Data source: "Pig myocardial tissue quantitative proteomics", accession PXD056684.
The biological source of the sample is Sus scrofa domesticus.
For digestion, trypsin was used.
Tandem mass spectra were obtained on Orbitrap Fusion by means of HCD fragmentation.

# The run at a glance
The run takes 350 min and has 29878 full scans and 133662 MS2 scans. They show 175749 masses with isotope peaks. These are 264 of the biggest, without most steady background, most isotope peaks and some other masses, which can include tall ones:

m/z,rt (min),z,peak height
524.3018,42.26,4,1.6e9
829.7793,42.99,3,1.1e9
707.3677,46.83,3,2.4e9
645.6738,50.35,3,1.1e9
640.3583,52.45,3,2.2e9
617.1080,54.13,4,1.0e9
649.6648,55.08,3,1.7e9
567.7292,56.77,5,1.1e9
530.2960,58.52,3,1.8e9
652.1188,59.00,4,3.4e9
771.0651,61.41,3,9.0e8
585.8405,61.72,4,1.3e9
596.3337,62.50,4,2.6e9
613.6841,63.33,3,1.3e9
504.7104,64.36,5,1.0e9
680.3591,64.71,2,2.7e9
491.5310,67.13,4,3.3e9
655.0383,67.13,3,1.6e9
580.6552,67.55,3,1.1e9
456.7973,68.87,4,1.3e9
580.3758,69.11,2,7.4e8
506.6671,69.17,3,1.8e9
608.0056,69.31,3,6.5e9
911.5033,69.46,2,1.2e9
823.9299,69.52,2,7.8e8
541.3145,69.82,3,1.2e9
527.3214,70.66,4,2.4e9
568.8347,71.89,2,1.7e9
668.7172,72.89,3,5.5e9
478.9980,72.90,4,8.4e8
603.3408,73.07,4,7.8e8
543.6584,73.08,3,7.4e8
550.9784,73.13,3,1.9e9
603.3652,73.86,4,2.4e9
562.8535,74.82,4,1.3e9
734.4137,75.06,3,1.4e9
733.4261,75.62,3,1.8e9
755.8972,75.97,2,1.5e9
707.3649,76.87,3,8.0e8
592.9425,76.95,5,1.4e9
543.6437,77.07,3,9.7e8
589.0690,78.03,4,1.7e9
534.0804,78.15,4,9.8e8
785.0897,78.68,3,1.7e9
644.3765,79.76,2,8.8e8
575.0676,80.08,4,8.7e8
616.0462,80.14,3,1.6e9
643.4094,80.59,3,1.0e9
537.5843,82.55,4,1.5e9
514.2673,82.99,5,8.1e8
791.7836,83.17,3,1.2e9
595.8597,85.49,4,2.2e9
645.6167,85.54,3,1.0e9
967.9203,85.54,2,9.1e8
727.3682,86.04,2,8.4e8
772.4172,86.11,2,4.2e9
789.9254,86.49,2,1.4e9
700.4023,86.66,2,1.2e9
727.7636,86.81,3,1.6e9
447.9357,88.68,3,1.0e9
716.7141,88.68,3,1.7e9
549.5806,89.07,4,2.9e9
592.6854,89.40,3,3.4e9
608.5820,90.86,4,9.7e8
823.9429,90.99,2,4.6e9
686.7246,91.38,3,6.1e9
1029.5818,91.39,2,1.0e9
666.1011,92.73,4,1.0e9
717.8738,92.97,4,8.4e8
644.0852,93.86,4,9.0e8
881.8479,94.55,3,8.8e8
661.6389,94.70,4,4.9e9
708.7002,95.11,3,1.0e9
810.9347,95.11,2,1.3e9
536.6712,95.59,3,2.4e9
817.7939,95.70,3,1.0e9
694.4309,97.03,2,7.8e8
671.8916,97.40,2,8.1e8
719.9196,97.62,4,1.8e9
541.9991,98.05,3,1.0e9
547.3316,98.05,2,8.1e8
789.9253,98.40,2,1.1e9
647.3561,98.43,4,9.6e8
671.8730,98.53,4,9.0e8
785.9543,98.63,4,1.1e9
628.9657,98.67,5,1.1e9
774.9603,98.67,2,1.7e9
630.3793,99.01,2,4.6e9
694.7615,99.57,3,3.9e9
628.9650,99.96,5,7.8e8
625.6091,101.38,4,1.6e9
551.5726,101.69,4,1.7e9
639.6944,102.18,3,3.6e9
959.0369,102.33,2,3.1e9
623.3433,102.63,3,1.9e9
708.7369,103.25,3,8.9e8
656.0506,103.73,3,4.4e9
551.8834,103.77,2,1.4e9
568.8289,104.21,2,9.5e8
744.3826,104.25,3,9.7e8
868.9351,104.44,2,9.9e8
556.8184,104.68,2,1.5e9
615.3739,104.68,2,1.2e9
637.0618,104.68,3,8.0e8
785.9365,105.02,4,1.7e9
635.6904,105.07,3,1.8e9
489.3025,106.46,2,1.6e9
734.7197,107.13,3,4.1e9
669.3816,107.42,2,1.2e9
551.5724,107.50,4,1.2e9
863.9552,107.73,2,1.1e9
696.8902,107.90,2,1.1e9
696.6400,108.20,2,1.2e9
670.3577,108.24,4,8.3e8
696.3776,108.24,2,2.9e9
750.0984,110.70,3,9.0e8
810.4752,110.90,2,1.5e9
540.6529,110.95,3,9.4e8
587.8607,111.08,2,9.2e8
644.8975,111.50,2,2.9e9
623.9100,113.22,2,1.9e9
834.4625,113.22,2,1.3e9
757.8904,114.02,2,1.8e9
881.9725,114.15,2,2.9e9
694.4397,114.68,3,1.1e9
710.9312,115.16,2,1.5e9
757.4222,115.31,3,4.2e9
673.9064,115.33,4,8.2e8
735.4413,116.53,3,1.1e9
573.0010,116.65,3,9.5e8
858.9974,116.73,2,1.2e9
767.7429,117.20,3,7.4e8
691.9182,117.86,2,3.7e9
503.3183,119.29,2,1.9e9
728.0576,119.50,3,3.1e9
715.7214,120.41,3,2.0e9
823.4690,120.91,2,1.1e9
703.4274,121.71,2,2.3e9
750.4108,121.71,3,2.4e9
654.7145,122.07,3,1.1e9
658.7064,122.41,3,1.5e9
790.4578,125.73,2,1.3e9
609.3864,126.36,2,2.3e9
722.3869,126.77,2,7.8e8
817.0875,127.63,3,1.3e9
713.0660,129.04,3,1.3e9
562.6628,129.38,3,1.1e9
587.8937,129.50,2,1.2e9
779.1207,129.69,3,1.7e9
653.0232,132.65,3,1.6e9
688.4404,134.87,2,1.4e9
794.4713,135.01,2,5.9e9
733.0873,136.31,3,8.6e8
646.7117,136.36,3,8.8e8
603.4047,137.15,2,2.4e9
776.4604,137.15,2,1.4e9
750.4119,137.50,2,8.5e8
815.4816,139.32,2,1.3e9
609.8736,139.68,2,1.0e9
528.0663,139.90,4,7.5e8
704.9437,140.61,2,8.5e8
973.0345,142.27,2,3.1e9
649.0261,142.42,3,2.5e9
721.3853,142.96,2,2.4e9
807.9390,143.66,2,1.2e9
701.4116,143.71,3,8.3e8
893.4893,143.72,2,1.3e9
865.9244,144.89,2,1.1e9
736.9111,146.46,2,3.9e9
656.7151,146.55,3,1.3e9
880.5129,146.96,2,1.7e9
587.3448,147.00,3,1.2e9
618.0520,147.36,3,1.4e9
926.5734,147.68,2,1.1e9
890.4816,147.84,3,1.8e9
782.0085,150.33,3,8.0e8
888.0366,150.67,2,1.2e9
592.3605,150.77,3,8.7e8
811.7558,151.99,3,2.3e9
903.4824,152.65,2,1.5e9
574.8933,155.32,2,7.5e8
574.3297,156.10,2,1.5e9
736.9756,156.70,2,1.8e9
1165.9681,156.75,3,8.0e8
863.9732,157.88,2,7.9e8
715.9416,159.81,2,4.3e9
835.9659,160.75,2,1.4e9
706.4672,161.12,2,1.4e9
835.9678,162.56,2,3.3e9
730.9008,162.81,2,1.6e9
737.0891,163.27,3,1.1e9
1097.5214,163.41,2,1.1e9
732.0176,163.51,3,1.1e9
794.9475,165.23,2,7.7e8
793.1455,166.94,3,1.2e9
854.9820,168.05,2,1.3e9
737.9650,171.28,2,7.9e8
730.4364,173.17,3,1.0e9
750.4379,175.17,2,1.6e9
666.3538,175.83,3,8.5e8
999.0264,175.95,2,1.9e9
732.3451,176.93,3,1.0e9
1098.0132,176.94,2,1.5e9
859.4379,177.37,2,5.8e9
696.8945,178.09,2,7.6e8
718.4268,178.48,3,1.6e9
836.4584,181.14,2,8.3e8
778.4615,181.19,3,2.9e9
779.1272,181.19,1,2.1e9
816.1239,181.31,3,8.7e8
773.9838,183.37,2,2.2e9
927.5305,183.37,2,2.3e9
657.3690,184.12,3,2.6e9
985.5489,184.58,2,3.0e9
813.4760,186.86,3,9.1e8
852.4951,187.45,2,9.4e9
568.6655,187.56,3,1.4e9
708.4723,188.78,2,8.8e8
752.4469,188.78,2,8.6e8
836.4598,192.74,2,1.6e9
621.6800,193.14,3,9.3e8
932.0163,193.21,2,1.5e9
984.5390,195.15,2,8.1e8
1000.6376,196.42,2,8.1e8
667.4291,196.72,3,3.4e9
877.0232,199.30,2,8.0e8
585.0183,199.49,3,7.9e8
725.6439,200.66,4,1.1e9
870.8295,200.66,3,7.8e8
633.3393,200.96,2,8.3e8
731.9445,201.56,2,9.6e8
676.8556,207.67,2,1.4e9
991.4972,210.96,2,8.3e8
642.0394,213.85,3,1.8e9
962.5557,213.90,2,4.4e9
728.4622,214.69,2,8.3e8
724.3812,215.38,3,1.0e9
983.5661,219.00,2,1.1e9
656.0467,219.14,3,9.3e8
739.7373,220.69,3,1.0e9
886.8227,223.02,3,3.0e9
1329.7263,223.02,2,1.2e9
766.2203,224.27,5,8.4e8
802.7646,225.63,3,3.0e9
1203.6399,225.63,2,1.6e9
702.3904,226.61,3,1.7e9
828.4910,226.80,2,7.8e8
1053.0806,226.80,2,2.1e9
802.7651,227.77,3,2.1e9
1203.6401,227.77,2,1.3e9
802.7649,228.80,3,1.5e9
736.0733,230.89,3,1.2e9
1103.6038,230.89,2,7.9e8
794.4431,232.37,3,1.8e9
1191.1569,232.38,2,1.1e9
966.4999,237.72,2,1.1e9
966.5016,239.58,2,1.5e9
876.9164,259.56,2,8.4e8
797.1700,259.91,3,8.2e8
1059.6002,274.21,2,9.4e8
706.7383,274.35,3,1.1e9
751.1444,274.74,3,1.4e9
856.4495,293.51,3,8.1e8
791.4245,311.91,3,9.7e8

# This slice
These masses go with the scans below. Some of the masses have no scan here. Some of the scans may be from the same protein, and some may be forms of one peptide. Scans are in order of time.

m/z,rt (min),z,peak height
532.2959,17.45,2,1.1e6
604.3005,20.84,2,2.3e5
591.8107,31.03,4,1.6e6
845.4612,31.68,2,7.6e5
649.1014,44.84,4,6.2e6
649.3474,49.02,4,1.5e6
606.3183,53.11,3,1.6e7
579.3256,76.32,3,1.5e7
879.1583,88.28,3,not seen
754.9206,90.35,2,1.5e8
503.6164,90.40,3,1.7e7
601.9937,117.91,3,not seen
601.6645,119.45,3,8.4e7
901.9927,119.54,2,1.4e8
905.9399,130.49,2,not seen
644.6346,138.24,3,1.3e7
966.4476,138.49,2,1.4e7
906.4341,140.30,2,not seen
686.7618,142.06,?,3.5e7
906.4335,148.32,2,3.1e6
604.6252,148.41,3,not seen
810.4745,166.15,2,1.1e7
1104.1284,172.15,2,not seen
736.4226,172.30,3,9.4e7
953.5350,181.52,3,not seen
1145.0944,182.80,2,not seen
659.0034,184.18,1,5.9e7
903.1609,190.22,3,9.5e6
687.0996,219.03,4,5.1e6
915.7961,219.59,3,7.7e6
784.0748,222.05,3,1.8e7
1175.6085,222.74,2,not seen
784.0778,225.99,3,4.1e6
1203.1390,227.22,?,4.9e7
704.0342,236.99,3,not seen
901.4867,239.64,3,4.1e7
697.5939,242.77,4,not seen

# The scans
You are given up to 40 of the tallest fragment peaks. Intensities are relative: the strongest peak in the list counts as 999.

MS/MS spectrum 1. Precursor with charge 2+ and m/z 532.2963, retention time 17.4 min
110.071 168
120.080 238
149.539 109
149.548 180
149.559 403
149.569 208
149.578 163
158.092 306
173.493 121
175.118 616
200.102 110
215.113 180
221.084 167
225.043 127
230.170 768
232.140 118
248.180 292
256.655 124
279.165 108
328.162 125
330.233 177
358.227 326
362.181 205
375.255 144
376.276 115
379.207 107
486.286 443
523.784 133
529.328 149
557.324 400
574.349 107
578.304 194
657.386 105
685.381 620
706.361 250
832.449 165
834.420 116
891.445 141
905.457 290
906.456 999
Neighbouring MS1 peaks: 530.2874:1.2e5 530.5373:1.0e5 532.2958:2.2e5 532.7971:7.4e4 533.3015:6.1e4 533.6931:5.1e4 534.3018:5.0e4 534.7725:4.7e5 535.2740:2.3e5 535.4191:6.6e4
Interpreted peaks: 175.118 (y1), 232.140 (y2), 379.207 (y3), 578.304 (y5), 706.361 (y6), 358.227 (b1), 486.286 (b2), 557.324 (b3), 685.381 (b4), 832.449 (b5), 158.092 (y1-NH3), 215.113 (y2-NH3), 362.181 (y3-NH3), 330.233 (a1), 529.328 (a3), 657.386 (a4), 523.784 (p-NH3++), 200.102 (internal-QA), 328.162 (internal-QAQ), 120.080 (immonium F), 230.170 (tag ion)
Top hit: (tmt)-QQAQFGR 99%
Source protein: Serotransferrin (TF, P09571)

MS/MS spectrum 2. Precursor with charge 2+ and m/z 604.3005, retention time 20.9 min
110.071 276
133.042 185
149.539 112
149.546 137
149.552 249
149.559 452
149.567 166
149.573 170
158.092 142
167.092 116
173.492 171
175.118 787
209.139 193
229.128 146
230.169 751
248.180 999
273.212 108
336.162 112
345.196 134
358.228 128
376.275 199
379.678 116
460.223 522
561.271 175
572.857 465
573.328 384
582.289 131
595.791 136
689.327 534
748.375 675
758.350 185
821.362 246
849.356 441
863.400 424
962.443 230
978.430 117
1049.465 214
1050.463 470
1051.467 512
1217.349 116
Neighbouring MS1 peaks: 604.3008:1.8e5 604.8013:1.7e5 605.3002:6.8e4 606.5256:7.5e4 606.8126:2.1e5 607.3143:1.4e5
Interpreted peaks: 175.118 (y1), 748.375 (y6), 863.400 (y7), 345.196 (b1), 460.223 (b2), 561.271 (b3), 689.327 (b4), 849.356 (b5), 962.443 (b6), 158.092 (y1-NH3), 229.128 (y2-NH3), 821.362 (a5), 595.791 (p-NH3++), 133.042 (immonium C(cam)), 230.169 (tag ion)
Top hit: (tmt)-DDTQC(cam)LAR 99%
Source protein: Serotransferrin (TF, P09571)

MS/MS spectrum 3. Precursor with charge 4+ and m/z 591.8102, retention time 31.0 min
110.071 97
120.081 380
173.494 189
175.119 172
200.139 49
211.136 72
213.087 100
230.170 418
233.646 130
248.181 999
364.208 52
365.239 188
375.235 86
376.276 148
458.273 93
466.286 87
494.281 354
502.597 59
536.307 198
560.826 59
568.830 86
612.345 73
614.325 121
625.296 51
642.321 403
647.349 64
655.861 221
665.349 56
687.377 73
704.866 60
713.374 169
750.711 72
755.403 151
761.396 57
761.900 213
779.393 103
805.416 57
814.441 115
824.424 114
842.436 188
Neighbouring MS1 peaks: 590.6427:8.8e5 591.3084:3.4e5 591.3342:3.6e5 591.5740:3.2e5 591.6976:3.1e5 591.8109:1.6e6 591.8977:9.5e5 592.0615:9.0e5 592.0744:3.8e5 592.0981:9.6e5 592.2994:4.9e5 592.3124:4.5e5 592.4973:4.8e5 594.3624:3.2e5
Interpreted peaks: 376.276 (y1), 536.307 (y2), 665.349 (y3), 779.393 (y4), 568.830 (y5++), 612.345 (y6++), 655.861 (y7++), 713.374 (y8++), 761.900 (y9++), 805.416 (y10++), 642.321 (b5), 755.403 (b6), 842.436 (b7), 704.866 (y8-NH3++), 625.296 (b5-NH3), 824.424 (b7-H2O), 200.139 (a2), 614.325 (a5), 814.441 (a7), 230.170 (tag ion)
Top hit: NLREEISPDSSK(tmt)NEC(cam)K(tmt) 99%
Source protein: Serotransferrin (TF, P09571)

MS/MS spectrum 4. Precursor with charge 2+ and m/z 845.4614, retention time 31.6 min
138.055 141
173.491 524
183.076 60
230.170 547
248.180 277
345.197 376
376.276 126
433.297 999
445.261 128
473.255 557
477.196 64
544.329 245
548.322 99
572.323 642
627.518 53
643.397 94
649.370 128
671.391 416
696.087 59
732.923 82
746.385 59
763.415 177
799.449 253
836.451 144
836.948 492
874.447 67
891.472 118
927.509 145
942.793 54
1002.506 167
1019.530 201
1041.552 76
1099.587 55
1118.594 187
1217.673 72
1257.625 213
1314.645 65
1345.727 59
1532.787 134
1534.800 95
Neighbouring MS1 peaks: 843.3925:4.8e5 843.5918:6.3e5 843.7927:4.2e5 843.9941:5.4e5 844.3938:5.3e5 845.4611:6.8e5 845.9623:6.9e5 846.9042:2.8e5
Interpreted peaks: 376.276 (y1), 433.297 (y2), 548.322 (y3), 649.370 (y4), 763.415 (y5), 891.472 (y6), 1019.530 (y7), 1118.594 (y8), 1217.673 (y9), 1345.727 (y10), 345.197 (b1), 473.255 (b2), 572.323 (b3), 671.391 (b4), 799.449 (b5), 927.509 (b6), 1041.552 (b7), 1257.625 (b9), 1314.645 (b10), 746.385 (y5-NH3), 874.447 (y6-NH3), 1002.506 (y7-NH3), 445.261 (a2), 544.329 (a3), 643.397 (a4), 836.451 (p-H2O++), 836.948 (p-NH3++), 230.170 (tag ion)
Top hit: (tmt)-DQVVQQNTDGK(tmt) 99%
Source protein: Serotransferrin (TF, P09571)

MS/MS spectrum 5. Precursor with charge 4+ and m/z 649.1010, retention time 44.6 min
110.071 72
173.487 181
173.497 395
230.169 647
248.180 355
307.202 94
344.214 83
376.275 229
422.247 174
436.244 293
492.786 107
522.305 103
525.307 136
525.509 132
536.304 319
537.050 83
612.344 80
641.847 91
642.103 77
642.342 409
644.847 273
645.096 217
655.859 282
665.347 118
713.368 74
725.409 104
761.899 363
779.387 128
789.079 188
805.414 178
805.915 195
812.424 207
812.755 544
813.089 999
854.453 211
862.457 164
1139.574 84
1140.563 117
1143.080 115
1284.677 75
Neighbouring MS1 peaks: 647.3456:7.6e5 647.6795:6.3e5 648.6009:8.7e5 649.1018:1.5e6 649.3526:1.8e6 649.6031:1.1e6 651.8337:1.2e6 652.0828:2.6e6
Relative to scan 3, the neutral mass is about 229.16 Da heavier. Shared peaks include that scan's y2, y3, y4, y6++, y7++, y8++, y9++ and y10++.
Interpreted peaks: 376.275 (y1), 536.304 (y2), 665.347 (y3), 779.387 (y4), 612.344 (y6++), 655.859 (y7++), 713.368 (y8++), 761.899 (y9++), 805.414 (y10++), 344.214 (b1), 307.202 (b3++), 436.244 (b5++), 492.786 (b6++), 642.342 (b9++), 725.409 (b4-NH3), 854.453 (b5-NH3), 644.847 (p-NH3++++), 230.169 (tag ion), 645.096 (p-NH3++++ isotope), 805.915 (y10++ isotope)
Top hit: (tmt)-NLREEISPDSSK(tmt)NEC(cam)K(tmt) 99%
Source protein: Serotransferrin (TF, P09571)

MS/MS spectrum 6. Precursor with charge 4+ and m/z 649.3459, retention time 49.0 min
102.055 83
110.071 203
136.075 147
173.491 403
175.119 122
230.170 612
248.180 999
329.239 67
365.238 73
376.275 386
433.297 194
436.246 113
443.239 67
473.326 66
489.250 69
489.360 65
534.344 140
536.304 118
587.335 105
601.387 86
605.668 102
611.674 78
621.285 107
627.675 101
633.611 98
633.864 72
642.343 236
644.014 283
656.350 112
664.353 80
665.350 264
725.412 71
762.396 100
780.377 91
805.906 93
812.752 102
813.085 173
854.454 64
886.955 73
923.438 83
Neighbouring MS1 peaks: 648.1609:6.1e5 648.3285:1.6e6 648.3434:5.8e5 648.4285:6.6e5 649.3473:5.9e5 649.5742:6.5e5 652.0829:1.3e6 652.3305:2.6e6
Relative to scan 5, the neutral mass is about 0.98 Da heavier. The peaks in common include that scan's b5++, b9++, y1, y2 and y3. Moved by the same mass, divided by the ion's charge: that scan's y4 to 780.377, y7++ to 656.350, y9++ to 762.396, y10++ to 805.906.
Interpreted peaks: 376.275 (y1), 536.304 (y2), 665.350 (y3), 780.377 (y4), 656.350 (y7++), 762.396 (y9++), 805.906 (y10++), 436.246 (b5++), 642.343 (b9++), 605.668 (b12+++), 644.014 (b13+++), 725.412 (b4-NH3), 854.454 (b5-NH3), 102.055 (immonium E), 230.170 (tag ion)
Top hit: (tmt)-NLREEISPDSSK(tmt)N(deam)EC(cam)K(tmt) 99%
Source protein: Serotransferrin (TF, P09571)

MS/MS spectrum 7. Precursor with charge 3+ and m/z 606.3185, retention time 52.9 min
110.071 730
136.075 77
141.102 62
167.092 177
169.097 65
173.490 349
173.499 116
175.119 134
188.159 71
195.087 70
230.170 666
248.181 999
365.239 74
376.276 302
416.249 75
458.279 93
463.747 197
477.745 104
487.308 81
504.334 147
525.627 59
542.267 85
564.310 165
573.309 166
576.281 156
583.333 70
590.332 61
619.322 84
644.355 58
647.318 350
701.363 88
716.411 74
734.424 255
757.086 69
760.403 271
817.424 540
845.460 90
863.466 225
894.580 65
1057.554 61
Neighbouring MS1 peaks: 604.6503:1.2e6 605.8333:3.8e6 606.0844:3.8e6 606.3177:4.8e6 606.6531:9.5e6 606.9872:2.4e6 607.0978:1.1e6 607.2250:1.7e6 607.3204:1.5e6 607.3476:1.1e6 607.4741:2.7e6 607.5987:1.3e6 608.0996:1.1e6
Interpreted peaks: 376.276 (y1), 504.334 (y2), 734.424 (y4), 863.466 (y5), 1057.554 (y7), 416.249 (b1), 576.281 (b2), 647.318 (b3), 760.403 (b4), 817.424 (b5), 477.745 (b6++), 542.267 (b7++), 487.308 (y2-NH3), 716.411 (y4-H2O), 845.460 (y5-H2O), 619.322 (a3), 167.092 (internal-GH-CO), 195.087 (internal-GH), 110.071 (immonium H), 230.170 (tag ion)
Top hit: (tmt)-WC(cam)AIGHEETQK(tmt) 99%
Source protein: Serotransferrin (TF, P09571)

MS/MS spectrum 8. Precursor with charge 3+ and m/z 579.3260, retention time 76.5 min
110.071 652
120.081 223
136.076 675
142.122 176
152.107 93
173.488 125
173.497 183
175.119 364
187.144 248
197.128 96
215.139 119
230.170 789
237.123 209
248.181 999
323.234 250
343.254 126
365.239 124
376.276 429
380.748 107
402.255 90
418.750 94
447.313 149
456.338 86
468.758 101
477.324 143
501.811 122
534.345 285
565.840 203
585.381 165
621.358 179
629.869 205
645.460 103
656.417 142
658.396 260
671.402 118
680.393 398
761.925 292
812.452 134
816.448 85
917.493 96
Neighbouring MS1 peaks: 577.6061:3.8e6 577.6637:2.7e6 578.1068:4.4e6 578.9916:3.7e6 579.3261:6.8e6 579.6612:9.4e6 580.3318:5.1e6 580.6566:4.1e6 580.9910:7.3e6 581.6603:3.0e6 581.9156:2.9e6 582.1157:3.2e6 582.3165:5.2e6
Interpreted peaks: 376.276 (y1), 447.313 (y2), 534.345 (y3), 671.402 (y4), 343.254 (b1), 456.338 (b2), 585.381 (b3), 656.417 (b4), 816.448 (b5), 917.493 (b6), 110.071 (immonium H), 120.081 (immonium F), 230.170 (tag ion)
Top hit: (tmt)-LLEAC(cam)TFHSAK(tmt) isolated at M+1 99%
Source protein: Serotransferrin (TF, P09571)

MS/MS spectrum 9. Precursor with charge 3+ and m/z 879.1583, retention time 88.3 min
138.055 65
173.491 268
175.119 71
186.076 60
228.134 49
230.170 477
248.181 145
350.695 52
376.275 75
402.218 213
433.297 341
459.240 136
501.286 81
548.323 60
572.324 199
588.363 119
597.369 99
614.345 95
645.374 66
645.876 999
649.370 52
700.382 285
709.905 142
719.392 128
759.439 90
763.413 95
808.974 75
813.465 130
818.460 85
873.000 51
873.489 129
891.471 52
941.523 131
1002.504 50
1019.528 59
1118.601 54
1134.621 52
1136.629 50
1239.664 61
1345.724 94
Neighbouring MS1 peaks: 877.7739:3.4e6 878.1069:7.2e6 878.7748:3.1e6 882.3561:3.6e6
Compared with scan 4, the neutral mass is about 945.54 Da heavier. The peaks in common include that scan's y2, y3, y4, y5, y6, y7, y8 and y10.
Interpreted peaks: 376.275 (y1), 433.297 (y2), 548.323 (y3), 649.370 (y4), 763.413 (y5), 891.471 (y6), 1019.528 (y7), 1118.601 (y8), 1345.724 (y10), 402.218 (b2), 501.286 (b3), 572.324 (b4), 719.392 (b5), 818.460 (b6), 588.363 (b7++), 645.876 (b8++), 709.905 (b9++), 759.439 (b10++), 808.974 (b11++), 873.000 (b12++), 1002.504 (y7-NH3), 873.489 (p-NH3+++), 228.134 (internal-QV), 230.170 (tag ion)
Top hit: (tmt)-GDVAFVK(tmt)DQVVQQNTDGK(tmt) 99%
Source protein: Serotransferrin (TF, P09571)

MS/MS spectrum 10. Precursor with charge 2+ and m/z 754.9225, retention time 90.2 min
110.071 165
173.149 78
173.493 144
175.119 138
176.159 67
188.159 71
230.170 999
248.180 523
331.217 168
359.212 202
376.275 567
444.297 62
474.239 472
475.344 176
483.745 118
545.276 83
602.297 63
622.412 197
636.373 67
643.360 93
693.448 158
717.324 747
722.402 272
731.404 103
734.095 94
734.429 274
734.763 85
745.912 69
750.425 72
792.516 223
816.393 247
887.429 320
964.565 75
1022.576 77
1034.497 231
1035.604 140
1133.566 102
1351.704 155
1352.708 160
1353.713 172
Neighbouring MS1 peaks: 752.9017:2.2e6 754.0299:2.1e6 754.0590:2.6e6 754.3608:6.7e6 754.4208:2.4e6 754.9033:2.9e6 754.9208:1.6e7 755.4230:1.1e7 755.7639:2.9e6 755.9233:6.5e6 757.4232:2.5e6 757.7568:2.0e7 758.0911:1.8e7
Interpreted peaks: 376.275 (y1), 475.344 (y2), 622.412 (y3), 693.448 (y4), 792.516 (y5), 964.565 (y7), 1035.604 (y8), 359.212 (b1), 474.239 (b2), 545.276 (b3), 602.297 (b4), 717.324 (b5), 816.393 (b6), 887.429 (b7), 1034.497 (b8), 1133.566 (b9), 331.217 (a1), 745.912 (p-H2O++), 230.170 (tag ion)
Top hit: (tmt)-EDAGDVAFVK(tmt) 99%
Source protein: Serotransferrin (TF, P09571)

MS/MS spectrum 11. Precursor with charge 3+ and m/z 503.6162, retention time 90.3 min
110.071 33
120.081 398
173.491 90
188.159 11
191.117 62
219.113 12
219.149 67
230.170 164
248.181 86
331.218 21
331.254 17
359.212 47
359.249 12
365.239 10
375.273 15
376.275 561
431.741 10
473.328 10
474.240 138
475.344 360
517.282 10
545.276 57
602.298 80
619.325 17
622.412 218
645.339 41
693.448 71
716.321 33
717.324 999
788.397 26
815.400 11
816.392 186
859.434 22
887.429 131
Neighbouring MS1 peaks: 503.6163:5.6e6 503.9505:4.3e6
The same neutral mass as scan 10, at another charge and at about the same time. The peaks in common include scan 10's b4, b5, b6, b7, y1, y2, y3 and y4.
Interpreted peaks: 376.275 (y1), 475.344 (y2), 622.412 (y3), 693.448 (y4), 359.212 (b1), 474.240 (b2), 545.276 (b3), 602.298 (b4), 717.324 (b5), 816.392 (b6), 887.429 (b7), 359.249 (y1-NH3), 331.218 (a1), 517.282 (a3), 788.397 (a6), 859.434 (a7), 191.117 (internal-AF-CO), 219.113 (internal-AF), 120.081 (immonium F), 230.170 (tag ion)
Top hit: (tmt)-EDAGDVAFVK(tmt) 99%
Source protein: Serotransferrin (TF, P09571)

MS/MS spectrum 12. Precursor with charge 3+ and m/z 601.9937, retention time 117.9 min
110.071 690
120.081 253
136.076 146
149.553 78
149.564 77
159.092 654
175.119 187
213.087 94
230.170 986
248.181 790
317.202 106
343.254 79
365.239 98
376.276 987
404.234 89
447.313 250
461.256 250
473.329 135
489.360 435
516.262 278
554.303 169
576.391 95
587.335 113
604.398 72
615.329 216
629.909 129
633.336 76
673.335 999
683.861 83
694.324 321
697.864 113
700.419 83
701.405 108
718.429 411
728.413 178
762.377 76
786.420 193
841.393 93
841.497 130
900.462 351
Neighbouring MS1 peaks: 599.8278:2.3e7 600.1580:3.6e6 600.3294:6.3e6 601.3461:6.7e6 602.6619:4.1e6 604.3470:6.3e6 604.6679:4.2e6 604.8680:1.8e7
Interpreted peaks: 376.276 (y1), 489.360 (y2), 718.429 (y4), 317.202 (b1), 404.234 (b2), 461.256 (b3), 673.335 (b5), 786.420 (b6), 900.462 (b7), 700.419 (y4-H2O), 701.405 (y4-NH3), 213.087 (internal-PD), 159.092 (immonium W), 230.170 (tag ion)
Top hit: (tmt)-SSGPDLNWNN(deam)LK(tmt) 85%; alternatively (tmt)-SSGPDLNWN(deam)NLK(tmt) 15%
Source protein: Serotransferrin (TF, P09571)

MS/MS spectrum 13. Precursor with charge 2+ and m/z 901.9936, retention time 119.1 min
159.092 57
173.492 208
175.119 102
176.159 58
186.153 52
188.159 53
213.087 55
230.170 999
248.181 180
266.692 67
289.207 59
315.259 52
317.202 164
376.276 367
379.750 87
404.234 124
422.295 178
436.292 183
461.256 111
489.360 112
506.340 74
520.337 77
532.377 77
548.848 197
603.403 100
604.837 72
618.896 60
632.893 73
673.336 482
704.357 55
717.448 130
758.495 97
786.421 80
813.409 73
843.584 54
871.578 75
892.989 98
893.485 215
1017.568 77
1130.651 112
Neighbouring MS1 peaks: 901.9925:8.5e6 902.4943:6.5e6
Compared with scan 12, the neutral mass is about 0.99 Da lighter. The peaks in common include scan 12's b1, b2, b3, b5, b6, y1 and y2. Moved by the same mass: that scan's y4 to 717.448.
Interpreted peaks: 376.276 (y1), 489.360 (y2), 603.403 (y3), 717.448 (y4), 1017.568 (y6), 1130.651 (y7), 317.202 (b1), 404.234 (b2), 461.256 (b3), 673.336 (b5), 786.421 (b6), 289.207 (a1), 892.989 (p-H2O++), 893.485 (p-NH3++), 213.087 (internal-PD), 159.092 (immonium W), 230.170 (tag ion)
Top hit: (tmt)-SSGPDLNWNNLK(tmt) 99%
Source protein: Serotransferrin (TF, P09571)

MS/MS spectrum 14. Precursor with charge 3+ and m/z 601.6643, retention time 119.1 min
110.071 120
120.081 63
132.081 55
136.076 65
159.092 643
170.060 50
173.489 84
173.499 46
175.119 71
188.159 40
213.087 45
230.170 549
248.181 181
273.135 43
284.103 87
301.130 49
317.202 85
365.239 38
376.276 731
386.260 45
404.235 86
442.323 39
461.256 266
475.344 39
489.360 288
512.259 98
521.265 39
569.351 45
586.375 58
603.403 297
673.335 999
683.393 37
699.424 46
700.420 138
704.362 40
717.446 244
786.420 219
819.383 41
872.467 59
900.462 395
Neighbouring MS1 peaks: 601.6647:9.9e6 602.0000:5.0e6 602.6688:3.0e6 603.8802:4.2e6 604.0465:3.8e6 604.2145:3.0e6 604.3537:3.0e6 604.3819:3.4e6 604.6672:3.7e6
Same neutral mass as scan 13, in a different charge state and at about the same time. Recurring here: scan 13's b2, b3, b5, b6, y1, y2, y3 and y4.
Interpreted peaks: 376.276 (y1), 489.360 (y2), 603.403 (y3), 717.446 (y4), 317.202 (b1), 404.235 (b2), 461.256 (b3), 673.335 (b5), 786.420 (b6), 900.462 (b7), 586.375 (y3-NH3), 700.420 (y4-NH3), 872.467 (a7), 213.087 (internal-PD), 273.135 (internal-NW-CO), 301.130 (internal-NW), 159.092 (immonium W), 230.170 (tag ion)
Top hit: (tmt)-SSGPDLNWNNLK(tmt) 99%
Source protein: Serotransferrin (TF, P09571)

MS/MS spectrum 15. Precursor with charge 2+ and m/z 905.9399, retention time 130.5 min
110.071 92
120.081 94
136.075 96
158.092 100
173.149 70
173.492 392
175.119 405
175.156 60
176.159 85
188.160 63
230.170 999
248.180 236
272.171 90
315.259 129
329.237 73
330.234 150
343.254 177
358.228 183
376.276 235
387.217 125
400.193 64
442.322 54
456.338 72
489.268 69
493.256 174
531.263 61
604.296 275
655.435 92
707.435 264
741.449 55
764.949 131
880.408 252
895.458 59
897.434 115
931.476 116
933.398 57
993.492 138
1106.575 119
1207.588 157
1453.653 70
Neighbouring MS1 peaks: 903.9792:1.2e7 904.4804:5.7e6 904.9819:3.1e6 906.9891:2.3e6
Interpreted peaks: 175.119 (y1), 931.476 (y8), 1207.588 (y10), 1453.653 (y12), 358.228 (b1), 489.268 (b2), 604.296 (b3), 880.408 (b5), 993.492 (b6), 1106.575 (b7), 158.092 (y1-NH3), 400.193 (y4-NH3), 330.234 (a1), 897.434 (p-NH3++), 120.081 (immonium F), 230.170 (tag ion)
Top hit: (tmt)-QMDFELLC(cam)QNGAR 99%
Source protein: Serotransferrin (TF, P09571)

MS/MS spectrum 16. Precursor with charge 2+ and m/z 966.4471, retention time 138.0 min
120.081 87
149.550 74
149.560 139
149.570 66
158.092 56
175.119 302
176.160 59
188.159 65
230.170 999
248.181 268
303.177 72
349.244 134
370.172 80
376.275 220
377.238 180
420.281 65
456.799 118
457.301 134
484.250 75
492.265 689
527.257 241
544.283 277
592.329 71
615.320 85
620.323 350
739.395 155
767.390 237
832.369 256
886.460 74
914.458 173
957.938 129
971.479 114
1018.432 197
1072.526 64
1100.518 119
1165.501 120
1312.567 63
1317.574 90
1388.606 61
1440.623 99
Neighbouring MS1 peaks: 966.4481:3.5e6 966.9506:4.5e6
Interpreted peaks: 175.119 (y1), 303.177 (y2), 544.283 (y5), 615.320 (y6), 832.369 (y8), 1018.432 (y10), 1165.501 (y11), 1312.567 (y12), 1440.623 (y13), 377.238 (b1), 492.265 (b2), 620.323 (b3), 767.390 (b4), 914.458 (b5), 971.479 (b6), 1100.518 (b7), 1317.574 (b9), 1388.606 (b10), 158.092 (y1-NH3), 527.257 (y5-NH3), 349.244 (a1), 592.329 (a3), 739.395 (a4), 886.460 (a5), 1072.526 (a7), 957.938 (p-NH3++), 370.172 (internal-PGSQ), 120.081 (immonium F), 230.170 (tag ion)
Top hit: (tmt)-FDQFFGEGC(cam)APGSQR 99%
Source protein: Serotransferrin (TF, P09571)

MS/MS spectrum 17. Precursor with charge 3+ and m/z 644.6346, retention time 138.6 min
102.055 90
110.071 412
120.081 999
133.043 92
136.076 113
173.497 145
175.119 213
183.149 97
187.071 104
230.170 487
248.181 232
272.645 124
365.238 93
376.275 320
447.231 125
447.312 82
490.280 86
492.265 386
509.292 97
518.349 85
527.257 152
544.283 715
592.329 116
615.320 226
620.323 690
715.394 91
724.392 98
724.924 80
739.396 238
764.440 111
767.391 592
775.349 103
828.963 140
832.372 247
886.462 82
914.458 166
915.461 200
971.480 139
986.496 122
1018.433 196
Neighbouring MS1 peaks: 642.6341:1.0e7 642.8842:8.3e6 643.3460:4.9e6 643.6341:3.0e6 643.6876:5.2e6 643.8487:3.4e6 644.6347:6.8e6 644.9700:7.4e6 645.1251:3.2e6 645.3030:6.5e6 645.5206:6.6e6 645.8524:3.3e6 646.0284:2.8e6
Same neutral mass as scan 16, at another charge. Shared peaks include scan 16's b4, b5, b6, y1, y5, y6, y8 and y10.
Interpreted peaks: 175.119 (y1), 447.231 (y4), 544.283 (y5), 272.645 (y5++), 615.320 (y6), 775.349 (y7), 832.372 (y8), 1018.433 (y10), 492.265 (b2), 620.323 (b3), 767.391 (b4), 914.458 (b5), 971.480 (b6), 527.257 (y5-NH3), 592.329 (a3), 739.396 (a4), 886.462 (a5), 187.071 (internal-GE), 102.055 (immonium E), 120.081 (immonium F), 133.043 (immonium C(cam)), 230.170 (tag ion)
Top hit: (tmt)-FDQFFGEGC(cam)APGSQR 99%
Source protein: Serotransferrin (TF, P09571)

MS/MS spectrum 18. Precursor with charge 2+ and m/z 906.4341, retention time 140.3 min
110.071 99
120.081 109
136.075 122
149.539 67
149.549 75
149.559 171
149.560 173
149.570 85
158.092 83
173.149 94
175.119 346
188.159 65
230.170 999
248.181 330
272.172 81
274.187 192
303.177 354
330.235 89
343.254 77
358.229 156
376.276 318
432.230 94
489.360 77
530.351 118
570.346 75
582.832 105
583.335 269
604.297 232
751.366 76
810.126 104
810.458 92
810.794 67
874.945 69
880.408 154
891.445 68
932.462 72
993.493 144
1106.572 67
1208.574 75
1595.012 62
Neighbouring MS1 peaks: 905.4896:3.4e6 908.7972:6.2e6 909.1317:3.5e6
Relative to scan 15, this peptide measures about 0.99 Da heavier. Shared peaks include that scan's b1, b3, b5, b6, b7 and y1. Moved by the same mass: that scan's y8 to 932.462, y10 to 1208.574.
Interpreted peaks: 175.119 (y1), 303.177 (y3), 932.462 (y8), 1208.574 (y10), 358.229 (b1), 604.297 (b3), 751.366 (b4), 880.408 (b5), 993.493 (b6), 1106.572 (b7), 158.092 (y1-NH3), 330.235 (a1), 120.081 (immonium F), 230.170 (tag ion)
Top hit: (tmt)-QMDFELLC(cam)QN(deam)GAR 99%
Source protein: Serotransferrin (TF, P09571)

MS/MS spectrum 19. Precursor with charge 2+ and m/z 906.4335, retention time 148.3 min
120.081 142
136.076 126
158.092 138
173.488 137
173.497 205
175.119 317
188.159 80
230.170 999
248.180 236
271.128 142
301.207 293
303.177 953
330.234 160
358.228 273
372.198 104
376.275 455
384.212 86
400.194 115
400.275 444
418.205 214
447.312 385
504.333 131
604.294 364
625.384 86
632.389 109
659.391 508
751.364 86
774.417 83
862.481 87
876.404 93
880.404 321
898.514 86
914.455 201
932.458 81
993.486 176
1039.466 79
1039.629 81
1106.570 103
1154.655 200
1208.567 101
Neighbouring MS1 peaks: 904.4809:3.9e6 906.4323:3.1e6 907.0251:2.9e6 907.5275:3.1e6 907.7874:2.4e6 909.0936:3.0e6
The same precursor as scan 18, but 8 min later. The peaks in common include scan 18's b4, b5, b6, b7, y1, y3, y8 and y10.
Interpreted peaks: 175.119 (y1), 303.177 (y3), 418.205 (y4), 932.458 (y8), 1208.567 (y10), 358.228 (b1), 604.294 (b3), 751.364 (b4), 880.404 (b5), 993.486 (b6), 1106.570 (b7), 158.092 (y1-NH3), 400.194 (y4-H2O), 330.234 (a1), 120.081 (immonium F), 230.170 (tag ion)
Top hit: (tmt)-QMDFELLC(cam)QN(deam)GAR 99%
Source protein: Serotransferrin (TF, P09571)

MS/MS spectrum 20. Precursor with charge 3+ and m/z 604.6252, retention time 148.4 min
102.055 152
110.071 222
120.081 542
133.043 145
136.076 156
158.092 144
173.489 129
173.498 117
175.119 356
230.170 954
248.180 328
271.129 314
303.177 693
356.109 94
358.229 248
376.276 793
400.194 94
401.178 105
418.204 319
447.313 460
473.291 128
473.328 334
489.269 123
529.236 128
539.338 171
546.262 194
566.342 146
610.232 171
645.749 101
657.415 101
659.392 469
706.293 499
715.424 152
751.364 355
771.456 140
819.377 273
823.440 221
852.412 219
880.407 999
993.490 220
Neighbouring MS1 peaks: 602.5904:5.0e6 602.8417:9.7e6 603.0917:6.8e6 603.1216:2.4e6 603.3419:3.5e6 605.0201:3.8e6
The same neutral mass as scan 18, in a different charge state, but 8 min later. Shared peaks include that scan's b1, b4, b5, b6, y1 and y3.
Interpreted peaks: 175.119 (y1), 303.177 (y3), 418.204 (y4), 546.262 (y5), 706.293 (y6), 819.377 (y7), 358.229 (b1), 489.269 (b2), 751.364 (b4), 880.407 (b5), 993.490 (b6), 158.092 (y1-NH3), 400.194 (y4-H2O), 401.178 (y4-NH3), 529.236 (y5-NH3), 852.412 (a5), 102.055 (immonium E), 120.081 (immonium F), 133.043 (immonium C(cam)), 230.170 (tag ion)
Top hit: (tmt)-QMDFELLC(cam)QN(deam)GAR 99%
Source protein: Serotransferrin (TF, P09571)

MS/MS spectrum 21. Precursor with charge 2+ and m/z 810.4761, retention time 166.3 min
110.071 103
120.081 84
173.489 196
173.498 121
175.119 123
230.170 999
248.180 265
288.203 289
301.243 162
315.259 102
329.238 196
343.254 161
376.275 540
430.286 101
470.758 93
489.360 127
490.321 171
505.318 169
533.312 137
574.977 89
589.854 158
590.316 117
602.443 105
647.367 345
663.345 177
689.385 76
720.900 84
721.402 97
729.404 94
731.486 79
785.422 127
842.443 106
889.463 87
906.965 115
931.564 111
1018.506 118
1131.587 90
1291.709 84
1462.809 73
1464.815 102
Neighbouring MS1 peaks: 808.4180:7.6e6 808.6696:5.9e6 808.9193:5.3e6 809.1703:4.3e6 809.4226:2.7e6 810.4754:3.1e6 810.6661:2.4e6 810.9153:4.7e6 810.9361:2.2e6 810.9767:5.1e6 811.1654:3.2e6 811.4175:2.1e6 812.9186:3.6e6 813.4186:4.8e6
Interpreted peaks: 376.275 (y1), 489.360 (y2), 602.443 (y3), 731.486 (y4), 931.564 (y6), 1291.709 (y9), 329.238 (b1), 430.286 (b2), 590.316 (b3), 689.385 (b4), 889.463 (b6), 1018.506 (b7), 1131.587 (b8), 301.243 (a1), 230.170 (tag ion)
Top hit: (tmt)-VTC(cam)VAEELLK(tmt) 99%
Source protein: Serotransferrin (TF, P09571)

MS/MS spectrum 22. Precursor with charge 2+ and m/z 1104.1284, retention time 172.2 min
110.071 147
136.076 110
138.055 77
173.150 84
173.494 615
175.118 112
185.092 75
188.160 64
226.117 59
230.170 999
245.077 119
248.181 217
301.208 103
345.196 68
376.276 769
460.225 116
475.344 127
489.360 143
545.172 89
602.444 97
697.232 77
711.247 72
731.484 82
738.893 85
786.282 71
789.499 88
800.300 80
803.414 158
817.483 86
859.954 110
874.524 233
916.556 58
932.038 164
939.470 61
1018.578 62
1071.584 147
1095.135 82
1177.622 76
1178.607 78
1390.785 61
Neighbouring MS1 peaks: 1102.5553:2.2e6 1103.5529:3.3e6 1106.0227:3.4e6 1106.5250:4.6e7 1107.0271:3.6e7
Compared with scan 21, the neutral mass is about 587.30 Da heavier. The peaks in common include scan 21's y1, y2, y3 and y4. Moved by the same mass: scan 21's b1 to 916.556 (b4 here), b3 to 1177.622 (b6 here).
Interpreted peaks: 376.276 (y1), 489.360 (y2), 602.444 (y3), 731.484 (y4), 1390.785 (y10), 874.524 (y11++), 932.038 (y12++), 345.196 (b1), 460.225 (b2), 817.483 (b3), 916.556 (b4), 1177.622 (b6), 738.893 (b9++), 803.414 (b10++), 859.954 (b11++), 1095.135 (p-H2O++), 230.170 (tag ion)
Top hit: (tmt)-DDK(tmt)VTC(cam)VAEELLK(tmt) 99%
Source protein: Serotransferrin (TF, P09571)

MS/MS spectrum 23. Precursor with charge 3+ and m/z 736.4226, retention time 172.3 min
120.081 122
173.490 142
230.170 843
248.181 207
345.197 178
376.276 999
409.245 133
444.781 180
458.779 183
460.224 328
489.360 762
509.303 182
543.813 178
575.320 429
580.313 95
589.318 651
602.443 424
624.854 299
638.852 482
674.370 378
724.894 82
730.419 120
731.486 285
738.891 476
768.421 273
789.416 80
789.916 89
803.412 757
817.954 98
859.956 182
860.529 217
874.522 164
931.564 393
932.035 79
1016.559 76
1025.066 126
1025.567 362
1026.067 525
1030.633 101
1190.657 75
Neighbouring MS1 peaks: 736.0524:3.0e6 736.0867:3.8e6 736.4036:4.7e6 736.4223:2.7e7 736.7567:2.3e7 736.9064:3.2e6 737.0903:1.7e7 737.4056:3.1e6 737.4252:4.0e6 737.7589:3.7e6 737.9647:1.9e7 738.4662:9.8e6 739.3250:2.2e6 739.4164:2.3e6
Same neutral mass as scan 22, at another charge and at about the same time. Recurring here: scan 22's b10++, b11++, y1, y2, y3, y4, y11++ and y12++.
Interpreted peaks: 376.276 (y1), 489.360 (y2), 602.443 (y3), 731.486 (y4), 860.529 (y5), 931.564 (y6), 1030.633 (y7), 1190.657 (y8), 874.522 (y11++), 932.035 (y12++), 345.197 (b1), 460.224 (b2), 409.245 (b3++), 458.779 (b4++), 509.303 (b5++), 589.318 (b6++), 638.852 (b7++), 674.370 (b8++), 738.891 (b9++), 803.412 (b10++), 859.956 (b11++), 580.313 (b6-H2O++), 730.419 (p-H2O+++), 230.170 (tag ion)
Top hit: (tmt)-DDK(tmt)VTC(cam)VAEELLK(tmt) 99%
Source protein: Serotransferrin (TF, P09571)

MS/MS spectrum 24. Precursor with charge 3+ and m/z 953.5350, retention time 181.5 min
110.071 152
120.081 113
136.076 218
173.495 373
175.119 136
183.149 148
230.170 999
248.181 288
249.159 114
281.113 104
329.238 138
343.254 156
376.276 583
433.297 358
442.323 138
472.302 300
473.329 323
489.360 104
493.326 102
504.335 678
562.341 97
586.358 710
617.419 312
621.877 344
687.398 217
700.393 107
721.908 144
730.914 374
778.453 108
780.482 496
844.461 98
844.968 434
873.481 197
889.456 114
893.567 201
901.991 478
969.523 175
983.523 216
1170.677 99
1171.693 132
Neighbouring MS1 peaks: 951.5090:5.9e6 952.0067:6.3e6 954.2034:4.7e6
Interpreted peaks: 376.276 (y1), 433.297 (y2), 504.335 (y3), 617.419 (y4), 780.482 (y5), 893.567 (y6), 1170.677 (y9), 343.254 (b1), 442.323 (b2), 493.326 (b5++), 586.358 (b7++), 621.877 (b8++), 687.398 (b9++), 730.914 (b10++), 844.968 (b12++), 873.481 (b13++), 901.991 (b14++), 983.523 (b15++), 721.908 (b10-H2O++), 778.453 (b11-H2O++), 136.076 (immonium Y), 230.170 (tag ion)
Top hit: (tmt)-IVK(tmt)GEADAMSLDGGYIYIAGK(tmt) 99%
Source protein: Serotransferrin (TF, P09571)

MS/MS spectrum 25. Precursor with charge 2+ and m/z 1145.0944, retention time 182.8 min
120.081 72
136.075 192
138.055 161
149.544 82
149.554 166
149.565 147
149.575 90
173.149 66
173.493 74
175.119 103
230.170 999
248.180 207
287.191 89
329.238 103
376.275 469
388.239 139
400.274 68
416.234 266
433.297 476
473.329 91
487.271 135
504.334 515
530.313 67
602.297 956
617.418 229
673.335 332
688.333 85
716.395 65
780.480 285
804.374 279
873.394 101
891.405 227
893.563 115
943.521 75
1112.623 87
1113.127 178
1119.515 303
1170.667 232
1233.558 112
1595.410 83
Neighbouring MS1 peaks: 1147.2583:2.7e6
Against scan 24, the neutral mass is about 569.41 Da lighter. Shared peaks include that scan's y1, y2, y3, y4, y5, y6 and y9.
Interpreted peaks: 376.275 (y1), 433.297 (y2), 504.334 (y3), 617.418 (y4), 780.480 (y5), 893.563 (y6), 1170.667 (y9), 287.191 (b1), 416.234 (b2), 487.271 (b3), 602.297 (b4), 673.335 (b5), 804.374 (b6), 891.405 (b7), 1119.515 (b9), 1233.558 (b11), 873.394 (b7-H2O), 388.239 (a2), 136.075 (immonium Y), 230.170 (tag ion)
Top hit: (tmt)-GEADAMSLDGGYIYIAGK(tmt) 65%; alternatively (tmt)-GEADAMSLDGGYLYIAGK(tmt) 30%
Source protein: Serotransferrin (TF, P09571)

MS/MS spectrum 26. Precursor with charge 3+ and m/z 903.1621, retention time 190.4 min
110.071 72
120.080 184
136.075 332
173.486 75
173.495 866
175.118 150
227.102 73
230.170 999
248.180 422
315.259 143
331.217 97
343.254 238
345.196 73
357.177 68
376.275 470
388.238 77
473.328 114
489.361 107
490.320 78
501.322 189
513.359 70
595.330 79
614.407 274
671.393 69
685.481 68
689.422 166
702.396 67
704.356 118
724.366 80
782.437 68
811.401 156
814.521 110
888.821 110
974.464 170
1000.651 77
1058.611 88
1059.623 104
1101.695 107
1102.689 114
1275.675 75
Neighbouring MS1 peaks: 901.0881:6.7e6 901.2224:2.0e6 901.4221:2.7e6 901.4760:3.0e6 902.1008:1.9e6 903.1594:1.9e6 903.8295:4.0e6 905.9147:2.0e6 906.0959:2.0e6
Interpreted peaks: 376.275 (y1), 1000.651 (y7), 1101.695 (y8), 689.422 (y10++), 331.217 (b1), 595.330 (b3), 724.366 (b4), 811.401 (b5), 974.464 (b6), 357.177 (internal-LGAD), 136.075 (immonium Y), 230.170 (tag ion), 1102.689 (y8 isotope)
Top hit: (tmt)-TTYESYLGADYITAVANLRK(tmt) 90%
Source protein: Serotransferrin (TF, P09571)

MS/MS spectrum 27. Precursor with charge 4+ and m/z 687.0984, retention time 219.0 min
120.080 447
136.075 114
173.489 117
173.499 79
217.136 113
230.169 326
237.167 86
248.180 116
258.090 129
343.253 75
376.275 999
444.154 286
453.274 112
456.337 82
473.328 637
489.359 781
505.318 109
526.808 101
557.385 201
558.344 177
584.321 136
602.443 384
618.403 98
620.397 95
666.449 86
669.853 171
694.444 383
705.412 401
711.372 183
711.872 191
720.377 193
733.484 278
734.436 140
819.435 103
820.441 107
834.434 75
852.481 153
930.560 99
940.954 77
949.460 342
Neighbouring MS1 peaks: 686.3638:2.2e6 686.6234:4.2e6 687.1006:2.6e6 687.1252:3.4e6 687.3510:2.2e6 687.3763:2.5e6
Interpreted peaks: 376.275 (y1), 473.328 (y2), 237.167 (y2++), 620.397 (y3), 734.436 (y4), 930.560 (y6), 558.344 (b4), 705.412 (b5), 852.481 (b6), 444.154 (internal-PC(cam)AD), 120.080 (immonium F), 230.169 (tag ion)
Top hit: (tmt)-AVASFFSSSC(cam)VPC(cam)ADPVNFPK(tmt) 90%
Source protein: Serotransferrin (TF, P09571)

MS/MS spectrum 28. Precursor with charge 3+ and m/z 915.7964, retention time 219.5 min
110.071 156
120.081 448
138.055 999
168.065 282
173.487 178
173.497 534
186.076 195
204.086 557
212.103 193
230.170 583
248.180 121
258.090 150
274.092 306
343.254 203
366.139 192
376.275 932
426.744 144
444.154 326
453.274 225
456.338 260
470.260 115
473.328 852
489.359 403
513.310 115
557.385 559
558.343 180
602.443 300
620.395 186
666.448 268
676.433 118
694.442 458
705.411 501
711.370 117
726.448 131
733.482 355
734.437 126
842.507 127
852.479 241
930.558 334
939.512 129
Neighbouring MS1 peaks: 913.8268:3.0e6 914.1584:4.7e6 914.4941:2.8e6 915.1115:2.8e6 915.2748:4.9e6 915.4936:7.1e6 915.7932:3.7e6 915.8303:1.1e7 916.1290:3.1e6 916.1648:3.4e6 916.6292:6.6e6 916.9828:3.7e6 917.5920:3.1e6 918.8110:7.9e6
The same neutral mass as scan 27, at another charge and at about the same time. Recurring here: that scan's b4, b5, b6, y1, y2, y3, y4 and y6.
Interpreted peaks: 376.275 (y1), 473.328 (y2), 620.395 (y3), 734.437 (y4), 930.558 (y6), 558.343 (b4), 705.411 (b5), 852.479 (b6), 939.512 (b7), 444.154 (internal-PC(cam)AD), 120.081 (immonium F), 230.170 (tag ion)
Top hit: (tmt)-AVASFFSSSC(cam)VPC(cam)ADPVNFPK(tmt) 90%
Source protein: Serotransferrin (TF, P09571)

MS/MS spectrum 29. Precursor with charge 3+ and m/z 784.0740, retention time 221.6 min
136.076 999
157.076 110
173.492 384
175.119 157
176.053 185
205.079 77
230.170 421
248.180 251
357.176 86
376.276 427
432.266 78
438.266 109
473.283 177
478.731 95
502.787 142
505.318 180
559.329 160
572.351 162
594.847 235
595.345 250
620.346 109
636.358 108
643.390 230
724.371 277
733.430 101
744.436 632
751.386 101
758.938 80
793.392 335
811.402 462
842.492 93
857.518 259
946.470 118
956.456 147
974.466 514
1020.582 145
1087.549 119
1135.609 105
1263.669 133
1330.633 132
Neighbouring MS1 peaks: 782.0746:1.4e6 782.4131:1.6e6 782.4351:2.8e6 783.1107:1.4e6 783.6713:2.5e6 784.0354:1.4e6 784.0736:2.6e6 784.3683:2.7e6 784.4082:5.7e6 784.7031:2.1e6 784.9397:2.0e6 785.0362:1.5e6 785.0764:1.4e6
Compared with scan 26, this peptide measures about 357.26 Da lighter. Recurring here: that scan's b4, b5 and b6. Moved by the same mass: that scan's y7 to 643.390 (y6 here), y8 to 744.436 (y7 here).
Interpreted peaks: 175.119 (y1), 473.283 (y4), 572.351 (y5), 643.390 (y6), 744.436 (y7), 857.518 (y8), 1020.582 (y9), 1135.609 (y10), 1263.669 (y12), 432.266 (b2), 724.371 (b4), 811.402 (b5), 974.466 (b6), 1087.549 (b7), 1330.633 (b10), 793.392 (b5-H2O), 956.456 (b6-H2O), 946.470 (a6), 357.176 (internal-LGAD), 136.076 (immonium Y), 230.170 (tag ion)
Top hit: (tmt)-TTYESYLGADYITAVANLR 99%
Source protein: Serotransferrin (TF, P09571)

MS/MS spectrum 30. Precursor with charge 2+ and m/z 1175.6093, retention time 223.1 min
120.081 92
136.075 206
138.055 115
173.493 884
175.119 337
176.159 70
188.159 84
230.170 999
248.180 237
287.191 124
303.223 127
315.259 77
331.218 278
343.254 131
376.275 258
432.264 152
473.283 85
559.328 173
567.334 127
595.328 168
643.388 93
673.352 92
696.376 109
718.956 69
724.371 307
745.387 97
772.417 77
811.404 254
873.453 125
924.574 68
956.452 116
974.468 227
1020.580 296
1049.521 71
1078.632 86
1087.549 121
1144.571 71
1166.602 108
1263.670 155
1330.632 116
Same neutral mass as scan 29, in a different charge state. Shared peaks include scan 29's b6, b7, b10, y1, y4, y6, y9 and y12.
Interpreted peaks: 175.119 (y1), 473.283 (y4), 643.388 (y6), 1020.580 (y9), 1263.670 (y12), 331.218 (b1), 432.264 (b2), 595.328 (b3), 724.371 (b4), 811.404 (b5), 974.468 (b6), 1087.549 (b7), 1144.571 (b8), 1330.632 (b10), 956.452 (b6-H2O), 303.223 (a1), 567.334 (a3), 696.376 (a4), 1166.602 (p-H2O++), 136.075 (immonium Y), 230.170 (tag ion)
Top hit: (tmt)-TTYESYLGADYITAVANLR 99%
Source protein: Serotransferrin (TF, P09571)

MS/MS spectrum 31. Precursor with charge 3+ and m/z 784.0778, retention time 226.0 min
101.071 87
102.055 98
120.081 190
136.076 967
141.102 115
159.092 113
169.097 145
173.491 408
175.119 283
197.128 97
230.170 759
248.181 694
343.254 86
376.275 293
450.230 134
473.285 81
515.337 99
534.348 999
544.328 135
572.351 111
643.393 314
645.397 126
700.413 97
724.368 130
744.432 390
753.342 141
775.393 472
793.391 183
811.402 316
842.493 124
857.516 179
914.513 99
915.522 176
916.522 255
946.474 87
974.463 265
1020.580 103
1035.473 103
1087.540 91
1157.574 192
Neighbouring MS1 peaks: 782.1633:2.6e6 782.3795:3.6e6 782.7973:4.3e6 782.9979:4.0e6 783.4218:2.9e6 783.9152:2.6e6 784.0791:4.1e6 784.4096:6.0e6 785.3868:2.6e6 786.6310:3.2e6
Same neutral mass as scan 30, at another charge, but 3 min later. Recurring here: scan 30's b4, b5, b6, b7, y1, y4, y6 and y9.
Interpreted peaks: 175.119 (y1), 473.285 (y4), 572.351 (y5), 643.393 (y6), 744.432 (y7), 857.516 (y8), 1020.580 (y9), 724.368 (b4), 811.402 (b5), 974.463 (b6), 1087.540 (b7), 793.391 (b5-H2O), 946.474 (a6), 102.055 (immonium E), 136.076 (immonium Y), 230.170 (tag ion)
Top hit: (tmt)-TTYESYLGADYITAVANLR 99%
Source protein: Serotransferrin (TF, P09571)

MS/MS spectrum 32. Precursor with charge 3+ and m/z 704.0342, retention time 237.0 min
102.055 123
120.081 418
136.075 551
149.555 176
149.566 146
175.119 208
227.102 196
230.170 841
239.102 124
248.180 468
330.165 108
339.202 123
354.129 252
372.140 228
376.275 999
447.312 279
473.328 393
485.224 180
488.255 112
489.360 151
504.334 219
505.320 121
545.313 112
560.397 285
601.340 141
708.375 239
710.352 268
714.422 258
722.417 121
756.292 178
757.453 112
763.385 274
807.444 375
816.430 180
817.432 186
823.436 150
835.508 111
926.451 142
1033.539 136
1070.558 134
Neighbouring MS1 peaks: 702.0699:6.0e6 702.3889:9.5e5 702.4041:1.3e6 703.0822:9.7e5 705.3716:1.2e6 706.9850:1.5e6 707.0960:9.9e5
Interpreted peaks: 175.119 (y1), 722.417 (y6), 1070.558 (y9), 817.432 (y14++), 763.385 (b5), 926.451 (b6), 136.075 (immonium Y), 230.170 (tag ion)
Top hit: (tmt)-MDSSLYLGYQYVTALR isolated at M+1 75%
Source protein: Serotransferrin (TF, P09571), if the peptide is right

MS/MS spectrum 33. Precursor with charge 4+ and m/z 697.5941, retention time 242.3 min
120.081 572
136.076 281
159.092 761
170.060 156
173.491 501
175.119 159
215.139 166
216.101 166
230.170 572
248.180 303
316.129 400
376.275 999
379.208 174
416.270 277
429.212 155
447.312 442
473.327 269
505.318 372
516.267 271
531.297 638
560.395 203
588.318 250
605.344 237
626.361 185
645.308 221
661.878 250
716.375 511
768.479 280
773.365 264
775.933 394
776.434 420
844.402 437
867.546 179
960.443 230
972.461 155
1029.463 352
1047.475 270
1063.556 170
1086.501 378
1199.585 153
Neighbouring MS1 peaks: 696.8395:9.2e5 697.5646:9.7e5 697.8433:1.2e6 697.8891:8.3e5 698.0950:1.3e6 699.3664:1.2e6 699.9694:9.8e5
Interpreted peaks: 175.119 (y1), 379.208 (y3), 516.267 (y4), 645.308 (y5), 773.365 (y6), 844.402 (y7), 972.461 (y8), 1086.501 (y9), 1199.585 (y10), 416.270 (b2), 531.297 (b3), 588.318 (b4), 716.375 (b5), 960.443 (b7), 1047.475 (b8), 1029.463 (b8-H2O), 316.129 (internal-WE), 429.212 (internal-IWE), 120.081 (immonium F), 159.092 (immonium W), 230.170 (tag ion)
Top hit: (tmt)-SVDGQEDSIWELLNQAQEHFGR 99%
Source protein: Serotransferrin (TF, P09571)

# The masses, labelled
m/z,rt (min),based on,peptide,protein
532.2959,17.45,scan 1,(tmt)-QQAQFGR,TF
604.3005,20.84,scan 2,(tmt)-DDTQC(cam)LAR,TF
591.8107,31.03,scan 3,NLREEISPDSSK(tmt)NEC(cam)K(tmt),TF
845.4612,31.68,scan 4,(tmt)-DQVVQQNTDGK(tmt),TF
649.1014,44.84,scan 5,(tmt)-NLREEISPDSSK(tmt)NEC(cam)K(tmt),TF
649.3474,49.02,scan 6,(tmt)-NLREEISPDSSK(tmt)N(deam)EC(cam)K(tmt),TF
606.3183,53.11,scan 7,(tmt)-WC(cam)AIGHEETQK(tmt),TF
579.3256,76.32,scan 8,(tmt)-LLEAC(cam)TFHSAK(tmt) isolated at M+1,TF
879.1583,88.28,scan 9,(tmt)-GDVAFVK(tmt)DQVVQQNTDGK(tmt),TF
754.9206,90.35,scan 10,(tmt)-EDAGDVAFVK(tmt),TF
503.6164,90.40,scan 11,(tmt)-EDAGDVAFVK(tmt),TF
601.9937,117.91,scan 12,(tmt)-SSGPDLNWNN(deam)LK(tmt) (site uncertain),TF
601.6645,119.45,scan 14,(tmt)-SSGPDLNWNNLK(tmt),TF
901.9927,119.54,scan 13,(tmt)-SSGPDLNWNNLK(tmt),TF
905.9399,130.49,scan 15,(tmt)-QMDFELLC(cam)QNGAR,TF
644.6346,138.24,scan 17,(tmt)-FDQFFGEGC(cam)APGSQR,TF
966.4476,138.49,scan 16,(tmt)-FDQFFGEGC(cam)APGSQR,TF
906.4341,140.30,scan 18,(tmt)-QMDFELLC(cam)QN(deam)GAR,TF
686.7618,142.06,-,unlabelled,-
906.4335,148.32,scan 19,(tmt)-QMDFELLC(cam)QN(deam)GAR,TF
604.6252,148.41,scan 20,(tmt)-QMDFELLC(cam)QN(deam)GAR,TF
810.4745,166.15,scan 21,(tmt)-VTC(cam)VAEELLK(tmt),TF
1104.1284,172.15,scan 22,(tmt)-DDK(tmt)VTC(cam)VAEELLK(tmt),TF
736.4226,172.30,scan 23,(tmt)-DDK(tmt)VTC(cam)VAEELLK(tmt),TF
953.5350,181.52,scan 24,(tmt)-IVK(tmt)GEADAMSLDGGYIYIAGK(tmt),TF
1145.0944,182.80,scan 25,(tmt)-GEADAMSLDGGYIYIAGK(tmt) (I or L uncertain),TF
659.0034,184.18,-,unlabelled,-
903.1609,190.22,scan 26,(tmt)-TTYESYLGADYITAVANLRK(tmt),TF
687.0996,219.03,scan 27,(tmt)-AVASFFSSSC(cam)VPC(cam)ADPVNFPK(tmt),TF
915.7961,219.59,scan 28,(tmt)-AVASFFSSSC(cam)VPC(cam)ADPVNFPK(tmt),TF
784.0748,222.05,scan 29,(tmt)-TTYESYLGADYITAVANLR,TF
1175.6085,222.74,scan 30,(tmt)-TTYESYLGADYITAVANLR,TF
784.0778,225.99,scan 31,(tmt)-TTYESYLGADYITAVANLR,TF
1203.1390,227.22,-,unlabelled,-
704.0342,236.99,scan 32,(tmt)-MDSSLYLGYQYVTALR isolated at M+1 (uncertain),"TF, if the peptide is right"
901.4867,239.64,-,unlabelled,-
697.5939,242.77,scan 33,(tmt)-SVDGQEDSIWELLNQAQEHFGR,TF

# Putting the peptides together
- Scans 1, 2, 3, 4, 5, 6, 7, 8, 9, 10, 11, 12, 13, 14, 15, 16, 17, 18, 19, 20, 21, 22, 23, 24, 25, 26, 27, 28, 29, 30, 31 and 33: 19 peptides of Serotransferrin (TF, P09571). These scans cover residues 148-168, 201-210, 259-280, 329-344, 348-358, 385-405, 440-451, 482-496, 537-554, 565-577, 600-619, 642-649, 653-672 and 678-688 of its 696 residues. Scan 32 may belong here too.